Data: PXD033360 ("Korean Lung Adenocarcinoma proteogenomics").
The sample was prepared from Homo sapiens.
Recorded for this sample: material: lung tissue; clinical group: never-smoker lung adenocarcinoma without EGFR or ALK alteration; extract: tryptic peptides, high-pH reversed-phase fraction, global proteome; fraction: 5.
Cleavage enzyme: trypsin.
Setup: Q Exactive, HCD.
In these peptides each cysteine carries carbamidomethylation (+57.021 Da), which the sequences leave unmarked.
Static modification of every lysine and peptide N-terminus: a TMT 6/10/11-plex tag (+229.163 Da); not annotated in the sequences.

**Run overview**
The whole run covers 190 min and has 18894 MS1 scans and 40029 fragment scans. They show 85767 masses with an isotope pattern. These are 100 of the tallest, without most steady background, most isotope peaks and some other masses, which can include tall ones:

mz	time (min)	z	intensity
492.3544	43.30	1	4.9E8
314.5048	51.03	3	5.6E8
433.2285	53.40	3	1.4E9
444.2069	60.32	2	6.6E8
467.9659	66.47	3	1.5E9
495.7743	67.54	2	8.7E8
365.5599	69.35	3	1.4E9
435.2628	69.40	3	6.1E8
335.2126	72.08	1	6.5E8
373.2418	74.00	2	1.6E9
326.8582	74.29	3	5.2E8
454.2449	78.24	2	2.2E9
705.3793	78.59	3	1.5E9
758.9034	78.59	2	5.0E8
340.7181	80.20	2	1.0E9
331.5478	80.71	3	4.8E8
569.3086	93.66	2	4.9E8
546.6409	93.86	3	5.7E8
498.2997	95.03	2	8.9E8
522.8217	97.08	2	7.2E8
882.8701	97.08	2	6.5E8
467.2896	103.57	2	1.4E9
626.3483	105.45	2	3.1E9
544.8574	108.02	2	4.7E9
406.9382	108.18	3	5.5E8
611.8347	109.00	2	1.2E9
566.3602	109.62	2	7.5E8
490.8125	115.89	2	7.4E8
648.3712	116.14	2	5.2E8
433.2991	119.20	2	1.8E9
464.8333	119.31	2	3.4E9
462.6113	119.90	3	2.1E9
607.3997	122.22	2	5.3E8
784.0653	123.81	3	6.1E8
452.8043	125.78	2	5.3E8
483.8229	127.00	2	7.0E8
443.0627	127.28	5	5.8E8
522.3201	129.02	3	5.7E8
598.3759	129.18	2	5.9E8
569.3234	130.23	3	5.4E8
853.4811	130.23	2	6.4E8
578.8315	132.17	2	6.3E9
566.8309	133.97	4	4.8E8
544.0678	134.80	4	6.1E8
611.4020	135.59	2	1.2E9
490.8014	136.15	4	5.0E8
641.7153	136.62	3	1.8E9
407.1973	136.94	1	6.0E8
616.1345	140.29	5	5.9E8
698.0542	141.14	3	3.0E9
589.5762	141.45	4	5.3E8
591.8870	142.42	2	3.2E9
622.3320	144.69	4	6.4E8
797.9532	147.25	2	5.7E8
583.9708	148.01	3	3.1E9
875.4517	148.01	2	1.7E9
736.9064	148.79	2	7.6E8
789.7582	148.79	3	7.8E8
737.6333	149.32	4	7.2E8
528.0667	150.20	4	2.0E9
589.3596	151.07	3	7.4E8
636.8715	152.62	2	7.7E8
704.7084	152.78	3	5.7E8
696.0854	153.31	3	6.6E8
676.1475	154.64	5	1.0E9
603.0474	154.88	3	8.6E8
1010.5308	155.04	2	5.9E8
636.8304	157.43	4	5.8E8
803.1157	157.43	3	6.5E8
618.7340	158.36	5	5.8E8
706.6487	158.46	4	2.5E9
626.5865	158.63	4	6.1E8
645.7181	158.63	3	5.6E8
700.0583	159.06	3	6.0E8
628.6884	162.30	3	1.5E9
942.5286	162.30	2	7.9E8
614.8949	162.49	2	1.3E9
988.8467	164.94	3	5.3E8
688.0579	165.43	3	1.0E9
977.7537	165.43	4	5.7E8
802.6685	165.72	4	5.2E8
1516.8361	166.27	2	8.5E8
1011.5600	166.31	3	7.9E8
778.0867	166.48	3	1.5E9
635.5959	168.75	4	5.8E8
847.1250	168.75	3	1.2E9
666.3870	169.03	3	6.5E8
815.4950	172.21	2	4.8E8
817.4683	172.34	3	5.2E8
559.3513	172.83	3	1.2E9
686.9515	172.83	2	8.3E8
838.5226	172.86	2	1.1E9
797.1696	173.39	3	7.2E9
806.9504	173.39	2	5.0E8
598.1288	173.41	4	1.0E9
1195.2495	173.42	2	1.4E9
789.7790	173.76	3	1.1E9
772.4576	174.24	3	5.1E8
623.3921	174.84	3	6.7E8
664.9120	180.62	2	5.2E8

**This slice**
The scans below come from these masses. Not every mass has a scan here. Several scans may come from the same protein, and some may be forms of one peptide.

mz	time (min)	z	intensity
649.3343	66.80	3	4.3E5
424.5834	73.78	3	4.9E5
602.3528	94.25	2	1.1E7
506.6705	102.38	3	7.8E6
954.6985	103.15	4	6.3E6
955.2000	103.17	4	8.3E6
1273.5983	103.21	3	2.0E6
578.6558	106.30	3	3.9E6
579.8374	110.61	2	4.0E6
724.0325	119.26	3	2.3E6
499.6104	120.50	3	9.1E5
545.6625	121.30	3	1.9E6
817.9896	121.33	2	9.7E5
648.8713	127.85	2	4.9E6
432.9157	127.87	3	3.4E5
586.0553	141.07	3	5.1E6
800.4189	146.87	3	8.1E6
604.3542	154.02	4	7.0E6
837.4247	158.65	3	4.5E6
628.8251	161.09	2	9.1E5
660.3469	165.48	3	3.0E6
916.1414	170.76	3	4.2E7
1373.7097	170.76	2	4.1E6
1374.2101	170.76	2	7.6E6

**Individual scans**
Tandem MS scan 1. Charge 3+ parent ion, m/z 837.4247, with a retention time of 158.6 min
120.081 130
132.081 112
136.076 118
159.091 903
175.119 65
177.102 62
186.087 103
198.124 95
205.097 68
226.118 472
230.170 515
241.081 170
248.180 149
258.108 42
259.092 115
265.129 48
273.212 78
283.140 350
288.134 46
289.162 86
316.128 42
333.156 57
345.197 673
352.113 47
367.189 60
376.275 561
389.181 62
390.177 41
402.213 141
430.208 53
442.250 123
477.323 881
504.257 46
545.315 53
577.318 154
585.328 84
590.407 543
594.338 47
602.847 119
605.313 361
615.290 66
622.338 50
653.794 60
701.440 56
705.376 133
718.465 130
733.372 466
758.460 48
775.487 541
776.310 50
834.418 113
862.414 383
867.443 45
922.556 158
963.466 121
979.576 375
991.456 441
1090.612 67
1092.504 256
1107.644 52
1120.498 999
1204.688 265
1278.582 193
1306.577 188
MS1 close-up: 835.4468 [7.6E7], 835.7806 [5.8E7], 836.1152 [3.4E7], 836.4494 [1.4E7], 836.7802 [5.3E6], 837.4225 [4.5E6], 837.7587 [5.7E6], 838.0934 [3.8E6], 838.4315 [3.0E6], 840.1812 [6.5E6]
Interpretation: DPYQEEEWPQGFGQLTK
ID confidence: high
From: Lysosomal acid phosphatase (ACP2, P11117)
Peaks accounted for:
376.275  y1
477.323  y2
590.407  y3
718.465  y4
775.487  y5
922.556  y6
979.576  y7
1107.644  y8
1204.688  y9
602.847  y9++
345.197  b1
442.250  b2
605.313  b3
733.372  b4
862.414  b5
991.456  b6
1120.498  b7
1306.577  b8
701.440  y4-NH3
758.460  y5-NH3
1090.612  y8-NH3
545.315  y8-H2O++
594.338  y9-NH3++
577.318  a3
705.376  a4
834.418  a5
963.466  a6
1092.504  a7
1278.582  a8
177.102  GF-CO internal
186.087  QG internal
198.124  PQ-CO internal
205.097  GF internal
226.118  PQ internal
241.081  EE-H2O internal
258.108  QE internal
259.092  EE internal
283.140  PQG internal
288.134  EW-CO internal
316.128  EW internal
333.156  QGF internal
389.181  PYQ internal
390.177  QGFG internal
430.208  PQGF internal
615.290  PQGFGQ internal
776.310  PYQEEE internal
120.081  imm F
136.076  imm Y
159.091  imm W
230.170  cleaved tag

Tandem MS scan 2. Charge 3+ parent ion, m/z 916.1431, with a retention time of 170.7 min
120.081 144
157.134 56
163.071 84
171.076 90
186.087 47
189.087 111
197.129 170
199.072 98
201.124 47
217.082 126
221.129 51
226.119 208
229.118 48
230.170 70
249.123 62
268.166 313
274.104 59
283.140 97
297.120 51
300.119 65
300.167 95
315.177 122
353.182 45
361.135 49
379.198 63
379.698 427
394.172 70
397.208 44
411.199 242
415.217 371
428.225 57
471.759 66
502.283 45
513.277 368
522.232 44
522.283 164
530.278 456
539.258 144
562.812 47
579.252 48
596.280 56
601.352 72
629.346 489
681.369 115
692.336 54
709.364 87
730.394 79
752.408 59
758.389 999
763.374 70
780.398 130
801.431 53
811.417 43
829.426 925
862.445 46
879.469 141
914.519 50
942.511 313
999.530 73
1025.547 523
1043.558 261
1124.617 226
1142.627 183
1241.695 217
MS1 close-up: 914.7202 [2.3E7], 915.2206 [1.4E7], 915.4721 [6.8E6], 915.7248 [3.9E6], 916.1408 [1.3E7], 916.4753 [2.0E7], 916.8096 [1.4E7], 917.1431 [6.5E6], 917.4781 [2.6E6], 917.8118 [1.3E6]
Interpretation: GGGEVEALTVVPQGQQGLAVFTSESG
ID confidence: fairly high
From: Interferon-induced 35 kDa protein (IFI35, P80217)
Peaks accounted for:
163.071  y2
530.278  b4
629.346  b5
758.389  b6
829.426  b7
942.511  b8
1043.558  b9
1142.627  b10
1241.695  b11
274.104  y3-H2O
361.135  y4-H2O
811.417  b7-H2O
1025.547  b9-H2O
1124.617  b10-H2O
502.283  a4
601.352  a5
730.394  a6
801.431  a7
914.519  a8
171.076  TS-H2O internal
186.087  QG internal
189.087  TS internal
197.129  VP internal
199.072  SE-H2O internal
201.124  TV internal
217.082  SE internal
221.129  FT-CO internal
226.119  PQ internal
229.118  EV internal
249.123  FT internal
283.140  PQG internal
411.199  PQGQ internal
415.217  EALT internal
539.258  PQGQQ internal
596.280  PQGQQG internal
120.081  imm F
230.170  cleaved tag

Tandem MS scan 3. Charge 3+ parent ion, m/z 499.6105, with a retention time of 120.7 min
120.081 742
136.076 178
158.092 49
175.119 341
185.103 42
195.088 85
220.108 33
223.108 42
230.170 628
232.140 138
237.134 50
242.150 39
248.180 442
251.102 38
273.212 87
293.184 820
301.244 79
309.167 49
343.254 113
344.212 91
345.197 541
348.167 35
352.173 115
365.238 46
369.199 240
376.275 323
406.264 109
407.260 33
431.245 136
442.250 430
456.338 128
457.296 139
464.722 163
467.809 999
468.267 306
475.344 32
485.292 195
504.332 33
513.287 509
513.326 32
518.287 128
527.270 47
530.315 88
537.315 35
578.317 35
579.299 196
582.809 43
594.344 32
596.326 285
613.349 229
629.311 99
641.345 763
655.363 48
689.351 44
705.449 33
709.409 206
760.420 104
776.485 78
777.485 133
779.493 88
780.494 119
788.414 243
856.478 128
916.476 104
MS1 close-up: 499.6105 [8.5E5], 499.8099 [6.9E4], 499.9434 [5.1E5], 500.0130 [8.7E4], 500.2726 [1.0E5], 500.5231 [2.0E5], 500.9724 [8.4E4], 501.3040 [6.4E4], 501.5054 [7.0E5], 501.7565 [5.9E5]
Interpretation: DPAQFLQVHGR
ID confidence: high
From: CLK4-associating serine/arginine rich protein (CLASRP, Q8N2M8)
Peaks accounted for:
175.119  y1
232.140  y2
369.199  y3
185.103  y3++
468.267  y4
596.326  y5
709.409  y6
856.478  y7
345.197  b1
442.250  b2
513.287  b3
641.345  b4
788.414  b5
158.092  y1-NH3
352.173  y3-NH3
579.299  y5-NH3
485.292  a3
613.349  a4
760.420  a5
195.088  HG internal
237.134  VH internal
242.150  LQ internal
120.081  imm F
230.170  cleaved tag

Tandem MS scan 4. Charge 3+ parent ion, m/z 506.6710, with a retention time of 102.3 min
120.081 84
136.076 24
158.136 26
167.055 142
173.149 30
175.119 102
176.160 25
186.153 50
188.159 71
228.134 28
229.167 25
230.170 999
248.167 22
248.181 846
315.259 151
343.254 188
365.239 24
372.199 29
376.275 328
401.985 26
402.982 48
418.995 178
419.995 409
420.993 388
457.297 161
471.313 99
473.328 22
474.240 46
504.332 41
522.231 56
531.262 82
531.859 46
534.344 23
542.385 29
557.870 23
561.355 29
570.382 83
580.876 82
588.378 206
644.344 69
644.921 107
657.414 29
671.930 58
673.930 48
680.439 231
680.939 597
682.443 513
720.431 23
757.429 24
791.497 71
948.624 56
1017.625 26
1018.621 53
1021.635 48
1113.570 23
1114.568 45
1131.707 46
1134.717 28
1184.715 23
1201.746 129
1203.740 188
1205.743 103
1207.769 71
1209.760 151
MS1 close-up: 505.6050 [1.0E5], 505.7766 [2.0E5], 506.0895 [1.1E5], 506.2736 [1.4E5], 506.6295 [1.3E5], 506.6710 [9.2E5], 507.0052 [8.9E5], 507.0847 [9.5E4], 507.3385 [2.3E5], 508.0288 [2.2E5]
Interpretation: INLSQKK
ID confidence: fairly high
From: Coatomer subunit beta (COPB1, P53618)
Peaks accounted for:
376.275  y1
948.624  y4
588.378  y6++
343.254  b1
457.297  b2
570.382  b3
657.414  b4
315.259  a1
542.385  a3
230.170  cleaved tag

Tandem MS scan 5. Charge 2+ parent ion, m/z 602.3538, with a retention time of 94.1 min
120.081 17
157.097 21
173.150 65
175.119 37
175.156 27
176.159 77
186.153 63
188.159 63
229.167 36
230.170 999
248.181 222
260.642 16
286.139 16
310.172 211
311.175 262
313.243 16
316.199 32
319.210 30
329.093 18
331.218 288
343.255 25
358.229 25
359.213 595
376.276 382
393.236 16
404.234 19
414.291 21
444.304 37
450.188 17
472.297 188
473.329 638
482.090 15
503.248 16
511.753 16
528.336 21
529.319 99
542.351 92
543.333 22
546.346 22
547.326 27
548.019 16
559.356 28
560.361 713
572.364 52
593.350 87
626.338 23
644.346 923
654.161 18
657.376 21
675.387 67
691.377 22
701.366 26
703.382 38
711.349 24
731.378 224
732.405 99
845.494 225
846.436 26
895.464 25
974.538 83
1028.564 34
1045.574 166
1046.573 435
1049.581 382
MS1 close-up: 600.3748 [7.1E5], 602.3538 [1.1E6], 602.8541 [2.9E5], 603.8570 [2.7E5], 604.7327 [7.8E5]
Interpretation: ELGDSPK
ID confidence: high
From: Interferon-induced 35 kDa protein (IFI35, P80217)
Peaks accounted for:
376.276  y1
473.329  y2
560.361  y3
675.387  y4
732.405  y5
845.494  y6
359.213  b1
472.297  b2
529.319  b3
644.346  b4
731.378  b5
542.351  y3-H2O
543.333  y3-NH3
657.376  y4-H2O
626.338  b4-H2O
331.218  a1
444.304  a2
703.382  a5
593.350  p-H2O++
286.139  LGD internal
230.170  cleaved tag

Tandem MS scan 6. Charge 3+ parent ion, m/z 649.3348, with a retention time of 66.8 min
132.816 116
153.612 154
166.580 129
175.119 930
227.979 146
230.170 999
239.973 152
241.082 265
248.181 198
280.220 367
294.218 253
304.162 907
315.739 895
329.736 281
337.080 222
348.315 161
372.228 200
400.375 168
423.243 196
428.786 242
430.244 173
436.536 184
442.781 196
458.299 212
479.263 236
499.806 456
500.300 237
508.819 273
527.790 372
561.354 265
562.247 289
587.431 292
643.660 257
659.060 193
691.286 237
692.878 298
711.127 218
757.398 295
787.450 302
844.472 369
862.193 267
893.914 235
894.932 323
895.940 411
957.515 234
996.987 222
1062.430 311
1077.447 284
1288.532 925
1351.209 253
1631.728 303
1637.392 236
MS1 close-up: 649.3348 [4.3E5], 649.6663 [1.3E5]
Interpretation: KAPENQEEEEER
ID confidence: high
From: Advanced glycosylation end product-specific receptor (AGER, Q15109)
Peaks accounted for:
175.119  y1
304.162  y2
562.247  y4
691.286  y5
1062.430  y8
1288.532  y10
587.431  b1
294.218  b1++
329.736  b2++
442.781  b4++
499.806  b5++
692.878  b8++
757.398  b9++
643.660  p-NH3+++
230.170  cleaved tag

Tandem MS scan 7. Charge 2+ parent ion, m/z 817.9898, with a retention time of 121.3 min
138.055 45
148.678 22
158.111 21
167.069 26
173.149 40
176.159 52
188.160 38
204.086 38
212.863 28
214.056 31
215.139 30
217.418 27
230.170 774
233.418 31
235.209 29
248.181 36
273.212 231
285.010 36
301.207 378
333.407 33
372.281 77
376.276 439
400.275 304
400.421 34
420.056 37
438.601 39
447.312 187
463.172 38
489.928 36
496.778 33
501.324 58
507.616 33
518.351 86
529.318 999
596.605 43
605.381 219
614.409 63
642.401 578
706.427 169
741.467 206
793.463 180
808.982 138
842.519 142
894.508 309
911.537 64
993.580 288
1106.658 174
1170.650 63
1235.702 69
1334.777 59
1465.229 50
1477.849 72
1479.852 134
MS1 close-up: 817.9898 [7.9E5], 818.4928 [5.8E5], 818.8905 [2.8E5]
Interpretation: AVEIVTSTSAAK
ID confidence: high
From: Zinc finger protein 638 (ZNF638, Q14966)
Peaks accounted for:
376.276  y1
447.312  y2
518.351  y3
605.381  y4
706.427  y5
793.463  y6
894.508  y7
993.580  y8
1106.658  y9
1235.702  y10
1334.777  y11
301.207  b1
400.275  b2
529.318  b3
642.401  b4
741.467  b5
842.519  b6
911.537  b7-H2O
1170.650  b10-H2O
273.212  a1
372.281  a2
501.324  a3
614.409  a4
808.982  p-H2O++
230.170  cleaved tag

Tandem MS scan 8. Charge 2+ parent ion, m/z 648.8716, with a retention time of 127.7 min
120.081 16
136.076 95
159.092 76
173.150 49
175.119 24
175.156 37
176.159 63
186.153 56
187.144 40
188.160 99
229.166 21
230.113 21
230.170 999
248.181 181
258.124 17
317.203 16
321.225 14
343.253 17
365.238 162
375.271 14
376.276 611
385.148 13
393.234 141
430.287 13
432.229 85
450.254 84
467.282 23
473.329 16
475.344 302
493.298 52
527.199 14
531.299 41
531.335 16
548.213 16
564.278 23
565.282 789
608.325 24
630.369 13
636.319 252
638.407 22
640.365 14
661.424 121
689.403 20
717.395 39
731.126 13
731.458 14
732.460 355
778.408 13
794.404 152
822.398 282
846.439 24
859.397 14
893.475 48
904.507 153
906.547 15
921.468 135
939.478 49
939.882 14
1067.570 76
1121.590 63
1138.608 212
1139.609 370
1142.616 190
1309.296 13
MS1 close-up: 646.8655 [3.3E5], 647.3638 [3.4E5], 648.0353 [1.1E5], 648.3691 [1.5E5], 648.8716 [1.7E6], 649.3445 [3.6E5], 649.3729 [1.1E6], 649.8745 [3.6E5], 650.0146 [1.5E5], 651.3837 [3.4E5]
Interpretation: YGDAWVK
ID confidence: high
From: Acetyl-coenzyme A synthetase 2-like, mitochondrial (ACSS1, Q9NUB1)
Peaks accounted for:
376.276  y1
475.344  y2
661.424  y3
732.460  y4
904.507  y6
393.234  b1
450.254  b2
565.282  b3
636.319  b4
822.398  b5
921.468  b6
365.238  a1
608.325  a4
794.404  a5
893.475  a6
258.124  AW internal
136.076  imm Y
159.092  imm W
230.170  cleaved tag

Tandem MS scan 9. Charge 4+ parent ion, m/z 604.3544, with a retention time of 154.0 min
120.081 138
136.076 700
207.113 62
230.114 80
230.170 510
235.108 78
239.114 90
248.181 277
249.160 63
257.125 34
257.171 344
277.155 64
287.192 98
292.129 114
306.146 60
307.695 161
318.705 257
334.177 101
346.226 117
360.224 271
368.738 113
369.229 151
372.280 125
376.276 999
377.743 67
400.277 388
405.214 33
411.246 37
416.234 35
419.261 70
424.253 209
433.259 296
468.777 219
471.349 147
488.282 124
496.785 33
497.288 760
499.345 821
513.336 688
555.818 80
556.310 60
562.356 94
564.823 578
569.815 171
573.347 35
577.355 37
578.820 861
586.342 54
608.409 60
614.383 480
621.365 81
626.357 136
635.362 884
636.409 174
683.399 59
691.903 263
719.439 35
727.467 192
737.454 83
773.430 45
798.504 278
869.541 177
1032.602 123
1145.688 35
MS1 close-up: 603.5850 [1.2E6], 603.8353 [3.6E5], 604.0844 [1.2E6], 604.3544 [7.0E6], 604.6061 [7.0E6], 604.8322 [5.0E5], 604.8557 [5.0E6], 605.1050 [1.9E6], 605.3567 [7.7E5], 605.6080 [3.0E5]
Interpretation: GIVHTQAGYLLYAALTHK
ID confidence: high
From: Acetyl-coenzyme A synthetase 2-like, mitochondrial (ACSS1, Q9NUB1)
Peaks accounted for:
376.276  y1
513.336  y2
257.171  y2++
614.383  y3
307.695  y3++
727.467  y4
798.504  y5
869.541  y6
1032.602  y7
1145.688  y8
573.347  y8++
287.192  b1
400.277  b2
499.345  b3
636.409  b4
318.705  b4++
737.454  b5
369.229  b5++
433.259  b6++
468.777  b7++
497.288  b8++
578.820  b9++
635.362  b10++
691.903  b11++
773.430  b12++
719.439  b5-H2O
360.224  b5-H2O++
424.253  b6-H2O++
488.282  b8-H2O++
569.815  b9-H2O++
626.357  b10-H2O++
372.280  a2
471.349  a3
608.409  a4
207.113  YA-CO internal
230.114  TQ internal
235.108  YA internal
239.114  HT internal
249.160  YL-CO internal
257.125  QAG internal
277.155  YL internal
292.129  AGY internal
306.146  YAA internal
334.177  GYL internal
405.214  AGYL internal
136.076  imm Y
230.170  cleaved tag

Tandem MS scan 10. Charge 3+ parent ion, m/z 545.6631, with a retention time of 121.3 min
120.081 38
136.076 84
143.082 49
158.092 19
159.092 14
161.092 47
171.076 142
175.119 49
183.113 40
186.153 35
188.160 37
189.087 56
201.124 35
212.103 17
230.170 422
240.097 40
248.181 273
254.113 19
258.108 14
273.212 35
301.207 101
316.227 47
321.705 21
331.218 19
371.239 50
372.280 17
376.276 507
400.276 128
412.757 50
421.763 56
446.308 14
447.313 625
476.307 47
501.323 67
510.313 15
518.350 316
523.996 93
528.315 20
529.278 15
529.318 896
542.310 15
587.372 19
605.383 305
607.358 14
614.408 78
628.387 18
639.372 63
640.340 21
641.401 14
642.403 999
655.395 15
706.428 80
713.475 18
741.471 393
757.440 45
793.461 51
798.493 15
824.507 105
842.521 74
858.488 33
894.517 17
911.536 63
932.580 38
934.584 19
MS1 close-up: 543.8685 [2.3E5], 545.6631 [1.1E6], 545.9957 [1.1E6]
Same neutral mass as scan 7, in a different charge state and at about the same time. The peaks in common include scan 7's b6, y1, y2, y3, y4, y5, y6 and y7.
Interpretation: AVEIVTSTSAAK
ID confidence: high
From: Zinc finger protein 638 (ZNF638, Q14966)
Peaks accounted for:
376.276  y1
447.313  y2
518.350  y3
605.383  y4
706.428  y5
793.461  y6
894.517  y7
301.207  b1
400.276  b2
529.318  b3
642.403  b4
741.471  b5
842.521  b6
587.372  y4-H2O
824.507  b6-H2O
911.536  b7-H2O
273.212  a1
372.280  a2
501.323  a3
614.408  a4
713.475  a5
143.082  AA internal
161.092  TS-CO internal
171.076  TS-H2O internal
183.113  VT-H2O internal
189.087  TS internal
201.124  VT internal
230.170  cleaved tag

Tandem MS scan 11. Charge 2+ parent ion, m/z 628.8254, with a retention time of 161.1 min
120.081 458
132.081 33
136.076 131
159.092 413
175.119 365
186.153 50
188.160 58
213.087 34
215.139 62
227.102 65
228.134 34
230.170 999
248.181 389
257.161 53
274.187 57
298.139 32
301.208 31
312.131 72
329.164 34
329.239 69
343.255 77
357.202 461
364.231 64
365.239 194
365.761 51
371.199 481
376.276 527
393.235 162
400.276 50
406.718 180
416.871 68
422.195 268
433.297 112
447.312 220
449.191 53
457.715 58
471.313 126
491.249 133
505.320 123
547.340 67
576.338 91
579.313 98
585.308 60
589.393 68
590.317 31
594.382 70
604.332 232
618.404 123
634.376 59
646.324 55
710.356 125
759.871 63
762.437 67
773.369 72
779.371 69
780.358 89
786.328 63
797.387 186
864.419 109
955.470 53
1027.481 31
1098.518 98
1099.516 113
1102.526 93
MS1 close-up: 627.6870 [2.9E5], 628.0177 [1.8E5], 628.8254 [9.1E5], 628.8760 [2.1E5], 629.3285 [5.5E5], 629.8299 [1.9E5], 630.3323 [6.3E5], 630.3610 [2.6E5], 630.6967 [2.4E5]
Interpretation: YWMSWVR
ID confidence: high
From: Immunoglobulin heavy variable 3-7 (IGHV3-7, P01780)
Peaks accounted for:
175.119  y1
274.187  y2
864.419  y6
393.235  b1
579.313  b2
710.356  b3
797.387  b4
257.161  y2-NH3
779.371  b4-H2O
365.239  a1
136.076  imm Y
159.092  imm W
230.170  cleaved tag

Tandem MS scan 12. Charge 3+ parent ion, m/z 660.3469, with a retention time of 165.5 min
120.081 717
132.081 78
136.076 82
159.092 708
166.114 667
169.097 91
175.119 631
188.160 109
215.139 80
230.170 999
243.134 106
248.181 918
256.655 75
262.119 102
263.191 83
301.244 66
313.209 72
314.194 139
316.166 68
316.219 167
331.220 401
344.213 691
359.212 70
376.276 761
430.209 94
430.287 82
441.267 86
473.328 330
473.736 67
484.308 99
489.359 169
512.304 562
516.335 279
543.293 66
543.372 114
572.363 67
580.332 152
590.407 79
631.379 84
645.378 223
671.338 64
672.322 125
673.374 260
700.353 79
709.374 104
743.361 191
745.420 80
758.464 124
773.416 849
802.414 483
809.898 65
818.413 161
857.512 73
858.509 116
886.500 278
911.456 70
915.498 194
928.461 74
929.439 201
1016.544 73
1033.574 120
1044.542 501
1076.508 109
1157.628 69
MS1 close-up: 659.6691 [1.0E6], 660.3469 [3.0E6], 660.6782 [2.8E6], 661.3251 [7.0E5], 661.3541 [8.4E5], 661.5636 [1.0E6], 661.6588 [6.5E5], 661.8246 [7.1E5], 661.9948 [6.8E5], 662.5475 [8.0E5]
Interpretation: NPAFNLFWAGWDRR
ID confidence: high
From: Protease 1 (P15636, Achromobacter lyticus), a common contaminant
Peaks accounted for:
175.119  y1
331.220  y2
166.114  y2++
473.736  y7++
818.413  y13++
344.213  b1
441.267  b2
512.304  b3
773.416  b5
886.500  b6
1033.574  b7
313.209  y2-H2O
314.194  y2-NH3
671.338  y5-H2O
672.322  y5-NH3
743.361  y6-NH3
928.461  y7-H2O
929.439  y7-NH3
1076.508  y8-NH3
809.898  y13-NH3++
1016.544  b7-NH3
316.219  a1
484.308  a3
745.420  a5
858.509  a6
169.097  PA internal
262.119  FN internal
316.166  PAF internal
430.209  PAFN internal
543.293  PAFNL internal
120.081  imm F
159.092  imm W
230.170  cleaved tag

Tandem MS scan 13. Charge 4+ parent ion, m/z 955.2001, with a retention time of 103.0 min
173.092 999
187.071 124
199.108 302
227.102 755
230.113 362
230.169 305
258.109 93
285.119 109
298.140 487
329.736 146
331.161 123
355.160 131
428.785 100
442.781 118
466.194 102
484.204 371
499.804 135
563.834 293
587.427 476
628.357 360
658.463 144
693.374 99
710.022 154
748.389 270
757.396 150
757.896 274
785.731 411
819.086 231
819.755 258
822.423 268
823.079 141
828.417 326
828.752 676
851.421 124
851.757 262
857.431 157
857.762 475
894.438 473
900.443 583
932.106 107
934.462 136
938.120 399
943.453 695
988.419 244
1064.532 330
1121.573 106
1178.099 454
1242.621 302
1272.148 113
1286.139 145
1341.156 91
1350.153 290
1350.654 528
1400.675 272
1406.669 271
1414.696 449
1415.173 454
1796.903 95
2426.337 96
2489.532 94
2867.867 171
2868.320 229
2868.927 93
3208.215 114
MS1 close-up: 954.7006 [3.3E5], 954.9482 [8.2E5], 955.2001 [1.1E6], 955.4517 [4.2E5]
Interpretation: KAPENQEEEEERAELNQ(+0.98)SEEPEAGESSTGGP as its M+1 isotope
ID confidence: low
Lower-ranked matches: KAPENQEEEEERAELNQSEEPEAGESSTGGP as its M+2 isotope [very low]; KAPENQEEEEERAELN(+0.98)QSEEPEAGESSTGGP as its M+1 isotope [very low]
A deamidated peptide is hard to tell from a heavier isotope of the unmodified one.
From: Advanced glycosylation end product-specific receptor (AGER, Q15109)
Peaks accounted for (best match):
173.092  y2
230.113  y3
331.161  y4
988.419  y11
587.427  b1
658.463  b2
329.736  b2++
442.781  b4++
499.804  b5++
563.834  b6++
628.357  b7++
757.396  b9++
1064.532  b14++
710.022  b14+++
1178.099  b16++
785.731  b16+++
1242.621  b17++
828.752  b17+++
1286.139  b18++
857.762  b18+++
1350.654  b19++
1415.173  b20++
748.389  b9-H2O++
1406.669  b20-NH3++
187.071  GE internal
199.108  PE-CO internal
227.102  PE internal
258.109  QE internal
298.140  APE internal
355.160  PEAG internal
484.204  PEAGE internal
230.169  cleaved tag
757.896  b9++ M+1

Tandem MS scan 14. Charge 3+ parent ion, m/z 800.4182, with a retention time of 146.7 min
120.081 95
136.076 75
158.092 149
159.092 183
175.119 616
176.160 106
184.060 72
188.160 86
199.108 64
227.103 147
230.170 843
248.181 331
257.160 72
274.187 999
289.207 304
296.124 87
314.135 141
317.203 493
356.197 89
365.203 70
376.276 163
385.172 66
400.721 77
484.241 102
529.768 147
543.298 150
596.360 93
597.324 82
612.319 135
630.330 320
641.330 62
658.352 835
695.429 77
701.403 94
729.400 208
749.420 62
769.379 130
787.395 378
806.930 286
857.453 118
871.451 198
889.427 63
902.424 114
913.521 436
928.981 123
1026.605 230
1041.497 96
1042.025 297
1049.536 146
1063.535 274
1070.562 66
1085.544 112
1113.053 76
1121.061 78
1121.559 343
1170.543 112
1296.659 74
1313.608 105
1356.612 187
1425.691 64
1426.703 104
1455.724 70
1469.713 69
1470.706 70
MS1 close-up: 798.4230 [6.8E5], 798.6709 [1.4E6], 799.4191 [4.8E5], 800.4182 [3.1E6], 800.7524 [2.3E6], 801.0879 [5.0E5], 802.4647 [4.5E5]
Interpretation: SPESVALIWERDEPGTEVR
ID confidence: high
From: Acetyl-coenzyme A synthetase 2-like, mitochondrial (ACSS1, Q9NUB1)
Peaks accounted for:
175.119  y1
274.187  y2
658.352  y6
787.395  y7
902.424  y8
529.768  y9++
928.981  y16++
1042.025  y18++
317.203  b1
543.298  b3
630.330  b4
729.400  b5
913.521  b7
1026.605  b8
749.420  b11++
806.930  b12++
871.451  b13++
1063.535  b17++
158.092  y1-NH3
257.160  y2-NH3
641.330  y6-NH3
769.379  y7-H2O
1041.497  y9-NH3
1170.543  y10-NH3
1356.612  y11-NH3
1469.713  y12-NH3
612.319  b4-H2O
289.207  a1
701.403  a5
199.108  PE-CO internal
227.103  PE internal
296.124  PES-H2O internal
314.135  PES internal
385.172  EPGT internal
484.241  PESVA internal
597.324  PESVAL internal
159.092  imm W
230.170  cleaved tag
1470.706  y12-NH3 M+1

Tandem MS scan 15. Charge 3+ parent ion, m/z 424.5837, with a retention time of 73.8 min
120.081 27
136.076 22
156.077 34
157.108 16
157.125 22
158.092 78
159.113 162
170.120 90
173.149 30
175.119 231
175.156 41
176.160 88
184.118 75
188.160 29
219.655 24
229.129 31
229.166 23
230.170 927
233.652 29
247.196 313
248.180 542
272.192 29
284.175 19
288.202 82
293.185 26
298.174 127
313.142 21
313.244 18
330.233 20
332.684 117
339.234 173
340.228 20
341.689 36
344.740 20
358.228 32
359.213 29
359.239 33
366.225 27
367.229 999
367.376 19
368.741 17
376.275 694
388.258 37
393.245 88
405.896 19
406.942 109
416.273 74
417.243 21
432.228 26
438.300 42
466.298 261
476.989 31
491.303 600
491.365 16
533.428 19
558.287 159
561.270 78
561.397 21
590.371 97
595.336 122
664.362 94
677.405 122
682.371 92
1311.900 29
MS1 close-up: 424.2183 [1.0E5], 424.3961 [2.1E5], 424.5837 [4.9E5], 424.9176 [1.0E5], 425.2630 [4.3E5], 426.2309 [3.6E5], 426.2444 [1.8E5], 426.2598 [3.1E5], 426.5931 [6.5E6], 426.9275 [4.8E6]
Interpretation: HVESVDK
ID confidence: high
From: Protein scribble homolog (SCRIB, Q14160)
Peaks accounted for:
376.275  y1
491.303  y2
590.371  y3
677.405  y4
367.229  b1
184.118  b1++
466.298  b2
233.652  b2++
595.336  b3
298.174  b3++
682.371  b4
341.689  b4++
664.362  b4-H2O
332.684  b4-H2O++
339.234  a1
438.300  a2
230.170  cleaved tag

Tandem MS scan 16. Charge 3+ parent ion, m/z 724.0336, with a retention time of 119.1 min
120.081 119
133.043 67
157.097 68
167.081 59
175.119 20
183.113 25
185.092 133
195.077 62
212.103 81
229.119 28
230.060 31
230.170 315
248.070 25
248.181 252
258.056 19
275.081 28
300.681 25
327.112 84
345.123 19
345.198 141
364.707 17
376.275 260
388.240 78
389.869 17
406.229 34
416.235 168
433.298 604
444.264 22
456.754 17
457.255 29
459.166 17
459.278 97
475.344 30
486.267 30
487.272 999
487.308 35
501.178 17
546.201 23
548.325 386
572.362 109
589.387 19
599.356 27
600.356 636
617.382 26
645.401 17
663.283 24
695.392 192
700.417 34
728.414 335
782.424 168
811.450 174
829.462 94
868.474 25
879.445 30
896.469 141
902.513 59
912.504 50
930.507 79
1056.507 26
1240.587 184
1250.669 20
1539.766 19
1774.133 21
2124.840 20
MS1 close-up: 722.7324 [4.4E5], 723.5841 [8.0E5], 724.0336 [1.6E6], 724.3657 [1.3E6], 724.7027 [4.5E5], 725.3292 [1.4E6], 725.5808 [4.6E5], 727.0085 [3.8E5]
Interpretation: DAAIQTTPSCNSFDGK
ID confidence: high
From: Cordon-bleu protein-like 1 (COBLL1, Q53SF7)
Peaks accounted for:
376.275  y1
433.298  y2
548.325  y3
695.392  y4
782.424  y5
896.469  y6
1056.507  y7
1240.587  y9
345.198  b1
416.235  b2
487.272  b3
600.356  b4
728.414  b5
829.462  b6
930.507  b7
879.445  y6-NH3
811.450  b6-H2O
912.504  b7-H2O
388.240  a2
459.278  a3
572.362  a4
700.417  a5
902.513  a7
157.097  PS-CO internal
167.081  PS-H2O internal
185.092  PS internal
230.060  SC-H2O internal
248.070  SC internal
275.081  CN internal
327.112  PSC-H2O internal
345.123  PSC internal
459.166  PSCN internal
546.201  PSCNS internal
120.081  imm F
133.043  imm C(cam)
230.170  cleaved tag

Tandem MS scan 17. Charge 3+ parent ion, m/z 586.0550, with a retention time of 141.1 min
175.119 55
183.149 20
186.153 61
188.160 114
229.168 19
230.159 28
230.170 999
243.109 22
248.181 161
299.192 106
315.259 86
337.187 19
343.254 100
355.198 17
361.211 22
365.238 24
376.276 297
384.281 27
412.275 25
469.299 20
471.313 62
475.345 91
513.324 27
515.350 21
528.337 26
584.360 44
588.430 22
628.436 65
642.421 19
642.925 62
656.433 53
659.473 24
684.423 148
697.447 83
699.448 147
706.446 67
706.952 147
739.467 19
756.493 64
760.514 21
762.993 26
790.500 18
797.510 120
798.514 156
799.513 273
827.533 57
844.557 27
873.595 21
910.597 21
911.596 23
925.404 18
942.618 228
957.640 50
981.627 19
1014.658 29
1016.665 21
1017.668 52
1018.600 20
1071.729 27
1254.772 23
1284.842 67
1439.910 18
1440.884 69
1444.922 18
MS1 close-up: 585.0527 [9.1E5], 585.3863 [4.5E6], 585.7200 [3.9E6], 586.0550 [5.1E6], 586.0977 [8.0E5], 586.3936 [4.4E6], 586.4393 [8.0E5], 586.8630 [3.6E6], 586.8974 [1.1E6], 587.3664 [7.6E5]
Interpretation: LQGGVLLAQIRK as its M+2 isotope
ID confidence: high
From: Lysosomal acid phosphatase (ACP2, P11117)
Peaks accounted for:
376.276  y1
844.557  y5
957.640  y6
642.421  y10++
706.446  y11++
343.254  b1
471.313  b2
528.337  b3
684.423  b5
797.510  b6
910.597  b7
981.627  b8
515.350  y2-NH3
628.436  y3-NH3
756.493  y4-NH3
827.533  y5-NH3
315.259  a1
656.433  a5
243.109  QGG internal
230.170  cleaved tag
642.925  y10++ M+1
706.952  y11++ M+1
798.514  b6 M+1
799.513  b6 M+2
911.596  b7 M+1

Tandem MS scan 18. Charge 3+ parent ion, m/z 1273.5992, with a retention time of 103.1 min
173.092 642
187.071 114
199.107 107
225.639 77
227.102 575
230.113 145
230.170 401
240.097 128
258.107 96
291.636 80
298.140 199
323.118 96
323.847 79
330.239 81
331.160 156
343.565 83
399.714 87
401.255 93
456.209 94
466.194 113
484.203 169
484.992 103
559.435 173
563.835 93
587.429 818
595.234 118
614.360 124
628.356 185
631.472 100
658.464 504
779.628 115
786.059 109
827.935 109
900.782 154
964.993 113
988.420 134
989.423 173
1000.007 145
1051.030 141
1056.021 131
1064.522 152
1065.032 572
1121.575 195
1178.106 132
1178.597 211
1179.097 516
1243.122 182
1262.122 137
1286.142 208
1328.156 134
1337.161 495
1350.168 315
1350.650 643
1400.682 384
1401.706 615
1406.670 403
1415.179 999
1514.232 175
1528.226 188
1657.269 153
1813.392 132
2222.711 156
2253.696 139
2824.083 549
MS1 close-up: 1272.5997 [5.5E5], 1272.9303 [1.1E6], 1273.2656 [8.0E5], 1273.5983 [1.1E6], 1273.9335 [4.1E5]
Interpretation: KAPENQEEEEERAELN(+0.98)QSEEPEAGESSTGGP as its M+2 isotope
ID confidence: medium
Lower-ranked matches: KAPENQEEEEERAELNQ(+0.98)SEEPEAGESSTGGP as its M+2 isotope [very low]
From: Advanced glycosylation end product-specific receptor (AGER, Q15109)
Peaks accounted for (best match):
173.092  y2
230.113  y3
331.160  y4
988.420  y11
587.429  b1
658.464  b2
563.835  b6++
628.356  b7++
1000.007  b13++
1064.522  b14++
1178.597  b16++
1286.142  b18++
1350.650  b19++
1415.179  b20++
1528.226  b22++
1056.021  b14-NH3++
1406.670  b20-NH3++
559.435  a1
240.097  EAG-H2O internal
258.107  EAG internal
298.140  APE internal
484.203  PEAGE internal
230.170  cleaved tag
989.423  y11 M+1
1065.032  b14++ M+1
1179.097  b16++ M+1

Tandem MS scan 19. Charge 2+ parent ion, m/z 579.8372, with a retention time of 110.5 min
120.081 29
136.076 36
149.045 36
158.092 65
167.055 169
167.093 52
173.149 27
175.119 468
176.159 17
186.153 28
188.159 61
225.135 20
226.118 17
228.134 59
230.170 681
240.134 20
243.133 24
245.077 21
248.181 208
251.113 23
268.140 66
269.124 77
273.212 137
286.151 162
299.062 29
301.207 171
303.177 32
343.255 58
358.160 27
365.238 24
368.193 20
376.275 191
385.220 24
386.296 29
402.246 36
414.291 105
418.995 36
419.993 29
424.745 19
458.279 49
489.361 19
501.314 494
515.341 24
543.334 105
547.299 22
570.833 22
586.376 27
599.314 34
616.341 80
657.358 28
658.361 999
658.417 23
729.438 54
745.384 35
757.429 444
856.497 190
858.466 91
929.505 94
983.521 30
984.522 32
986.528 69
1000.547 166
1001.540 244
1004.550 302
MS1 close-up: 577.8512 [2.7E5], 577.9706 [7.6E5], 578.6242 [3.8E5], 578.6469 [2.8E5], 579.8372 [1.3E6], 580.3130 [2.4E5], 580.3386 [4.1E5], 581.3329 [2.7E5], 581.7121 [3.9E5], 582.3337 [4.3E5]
Interpretation: ALEDVVQR
ID confidence: high
From: Zinc finger protein 638 (ZNF638, Q14966)
Peaks accounted for:
175.119  y1
303.177  y2
402.246  y3
501.314  y4
616.341  y5
745.384  y6
858.466  y7
301.207  b1
414.291  b2
543.334  b3
658.361  b4
757.429  b5
856.497  b6
158.092  y1-NH3
286.151  y2-NH3
385.220  y3-NH3
599.314  y5-NH3
273.212  a1
386.296  a2
515.341  a3
729.438  a5
570.833  p-H2O++
228.134  VQ internal
243.133  LE internal
245.077  ED internal
358.160  LED internal
230.170  cleaved tag

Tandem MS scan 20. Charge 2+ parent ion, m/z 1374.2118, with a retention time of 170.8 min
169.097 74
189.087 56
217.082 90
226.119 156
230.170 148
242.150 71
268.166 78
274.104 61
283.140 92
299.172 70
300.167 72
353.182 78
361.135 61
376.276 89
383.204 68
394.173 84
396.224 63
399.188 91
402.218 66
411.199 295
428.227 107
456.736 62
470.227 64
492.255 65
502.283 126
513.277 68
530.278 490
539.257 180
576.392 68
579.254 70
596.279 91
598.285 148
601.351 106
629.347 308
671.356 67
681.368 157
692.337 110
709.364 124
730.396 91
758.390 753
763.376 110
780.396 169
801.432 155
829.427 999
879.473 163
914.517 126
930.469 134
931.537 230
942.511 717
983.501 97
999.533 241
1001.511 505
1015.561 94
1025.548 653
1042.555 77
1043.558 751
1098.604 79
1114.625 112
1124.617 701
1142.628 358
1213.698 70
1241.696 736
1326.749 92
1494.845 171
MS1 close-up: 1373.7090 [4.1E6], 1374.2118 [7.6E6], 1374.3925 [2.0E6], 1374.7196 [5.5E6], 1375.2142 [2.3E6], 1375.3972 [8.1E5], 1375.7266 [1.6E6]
Interpretation: GGGEVEALTVVPQGQQGLAVFTSESG as its M+1 isotope
ID confidence: fairly high
From: Interferon-induced 35 kDa protein (IFI35, P80217)
Peaks accounted for:
530.278  b4
629.347  b5
758.390  b6
829.427  b7
942.511  b8
1043.558  b9
1142.628  b10
1241.696  b11
274.104  y3-H2O
361.135  y4-H2O
1025.548  b9-H2O
1124.617  b10-H2O
502.283  a4
601.351  a5
730.396  a6
801.432  a7
914.517  a8
1015.561  a9
1114.625  a10
1213.698  a11
189.087  TS internal
217.082  SE internal
226.119  PQ internal
242.150  GLA internal
283.140  PQG internal
299.172  QGL internal
411.199  PQGQ internal
539.257  PQGQQ internal
596.279  PQGQQG internal
230.170  cleaved tag

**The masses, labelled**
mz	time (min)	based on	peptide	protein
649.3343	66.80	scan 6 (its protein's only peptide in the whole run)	KAPENQEEEEER	AGER (rests on one peptide)
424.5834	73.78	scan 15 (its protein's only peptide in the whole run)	HVESVDK	SCRIB (rests on one peptide)
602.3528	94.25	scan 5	ELGDSPK	IFI35
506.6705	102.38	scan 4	INLSQKK	COPB1
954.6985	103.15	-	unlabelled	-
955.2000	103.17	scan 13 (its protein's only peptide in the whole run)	KAPENQEEEEERAELNQ(+0.98)SEEPEAGESSTGGP as its M+1 isotope (uncertain)	AGER (rests on one peptide)
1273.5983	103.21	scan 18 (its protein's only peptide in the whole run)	KAPENQEEEEERAELN(+0.98)QSEEPEAGESSTGGP as its M+2 isotope (uncertain)	AGER (rests on one peptide)
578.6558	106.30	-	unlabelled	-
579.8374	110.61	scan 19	ALEDVVQR	ZNF638
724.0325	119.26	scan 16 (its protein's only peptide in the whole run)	DAAIQTTPSCNSFDGK	COBLL1 (rests on one peptide)
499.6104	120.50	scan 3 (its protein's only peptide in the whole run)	DPAQFLQVHGR	CLASRP (rests on one peptide)
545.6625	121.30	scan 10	AVEIVTSTSAAK	ZNF638
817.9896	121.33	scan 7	AVEIVTSTSAAK	ZNF638
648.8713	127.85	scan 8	YGDAWVK	ACSS1
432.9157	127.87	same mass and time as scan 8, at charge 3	YGDAWVK	ACSS1
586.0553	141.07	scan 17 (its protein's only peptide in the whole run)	LQGGVLLAQIRK as its M+2 isotope	ACP2 (rests on one peptide)
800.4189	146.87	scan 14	SPESVALIWERDEPGTEVR	ACSS1
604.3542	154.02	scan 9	GIVHTQAGYLLYAALTHK	ACSS1
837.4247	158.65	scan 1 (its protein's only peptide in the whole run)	DPYQEEEWPQGFGQLTK	ACP2 (rests on one peptide)
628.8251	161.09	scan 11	YWMSWVR	IGHV3-7
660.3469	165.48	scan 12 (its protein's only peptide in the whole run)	NPAFNLFWAGWDRR	Protease 1 (P15636) of Achromobacter lyticus, a contaminant (rests on one peptide)
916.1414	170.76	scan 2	GGGEVEALTVVPQGQQGLAVFTSESG	IFI35
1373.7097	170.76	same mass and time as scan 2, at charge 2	GGGEVEALTVVPQGQQGLAVFTSESG	IFI35
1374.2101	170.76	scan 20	GGGEVEALTVVPQGQQGLAVFTSESG as its M+1 isotope	IFI35

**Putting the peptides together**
- Scans 1 and 17: 2 peptides of Lysosomal acid phosphatase (ACP2, P11117). These scans cover residues 54-70 and 255-266 of its 423 residues.
- Scans 2, 5 and 20: 2 peptides of Interferon-induced 35 kDa protein (IFI35, P80217). These scans cover residues 32-38 and 261-286 of its 286 residues.
- Scans 6, 13 and 18: 2 peptides of Advanced glycosylation end product-specific receptor (AGER, Q15109). These scans cover residues 374-404 of its 404 residues.
- Scans 7, 10 and 19: 2 peptides of Zinc finger protein 638 (ZNF638, Q14966). These scans cover residues 577-584 and 783-794 of its 1978 residues.
- Scans 8, 9 and 14: 3 peptides of Acetyl-coenzyme A synthetase 2-like, mitochondrial (ACSS1, Q9NUB1). These scans cover residues 122-140, 303-320 and 397-403 of its 689 residues.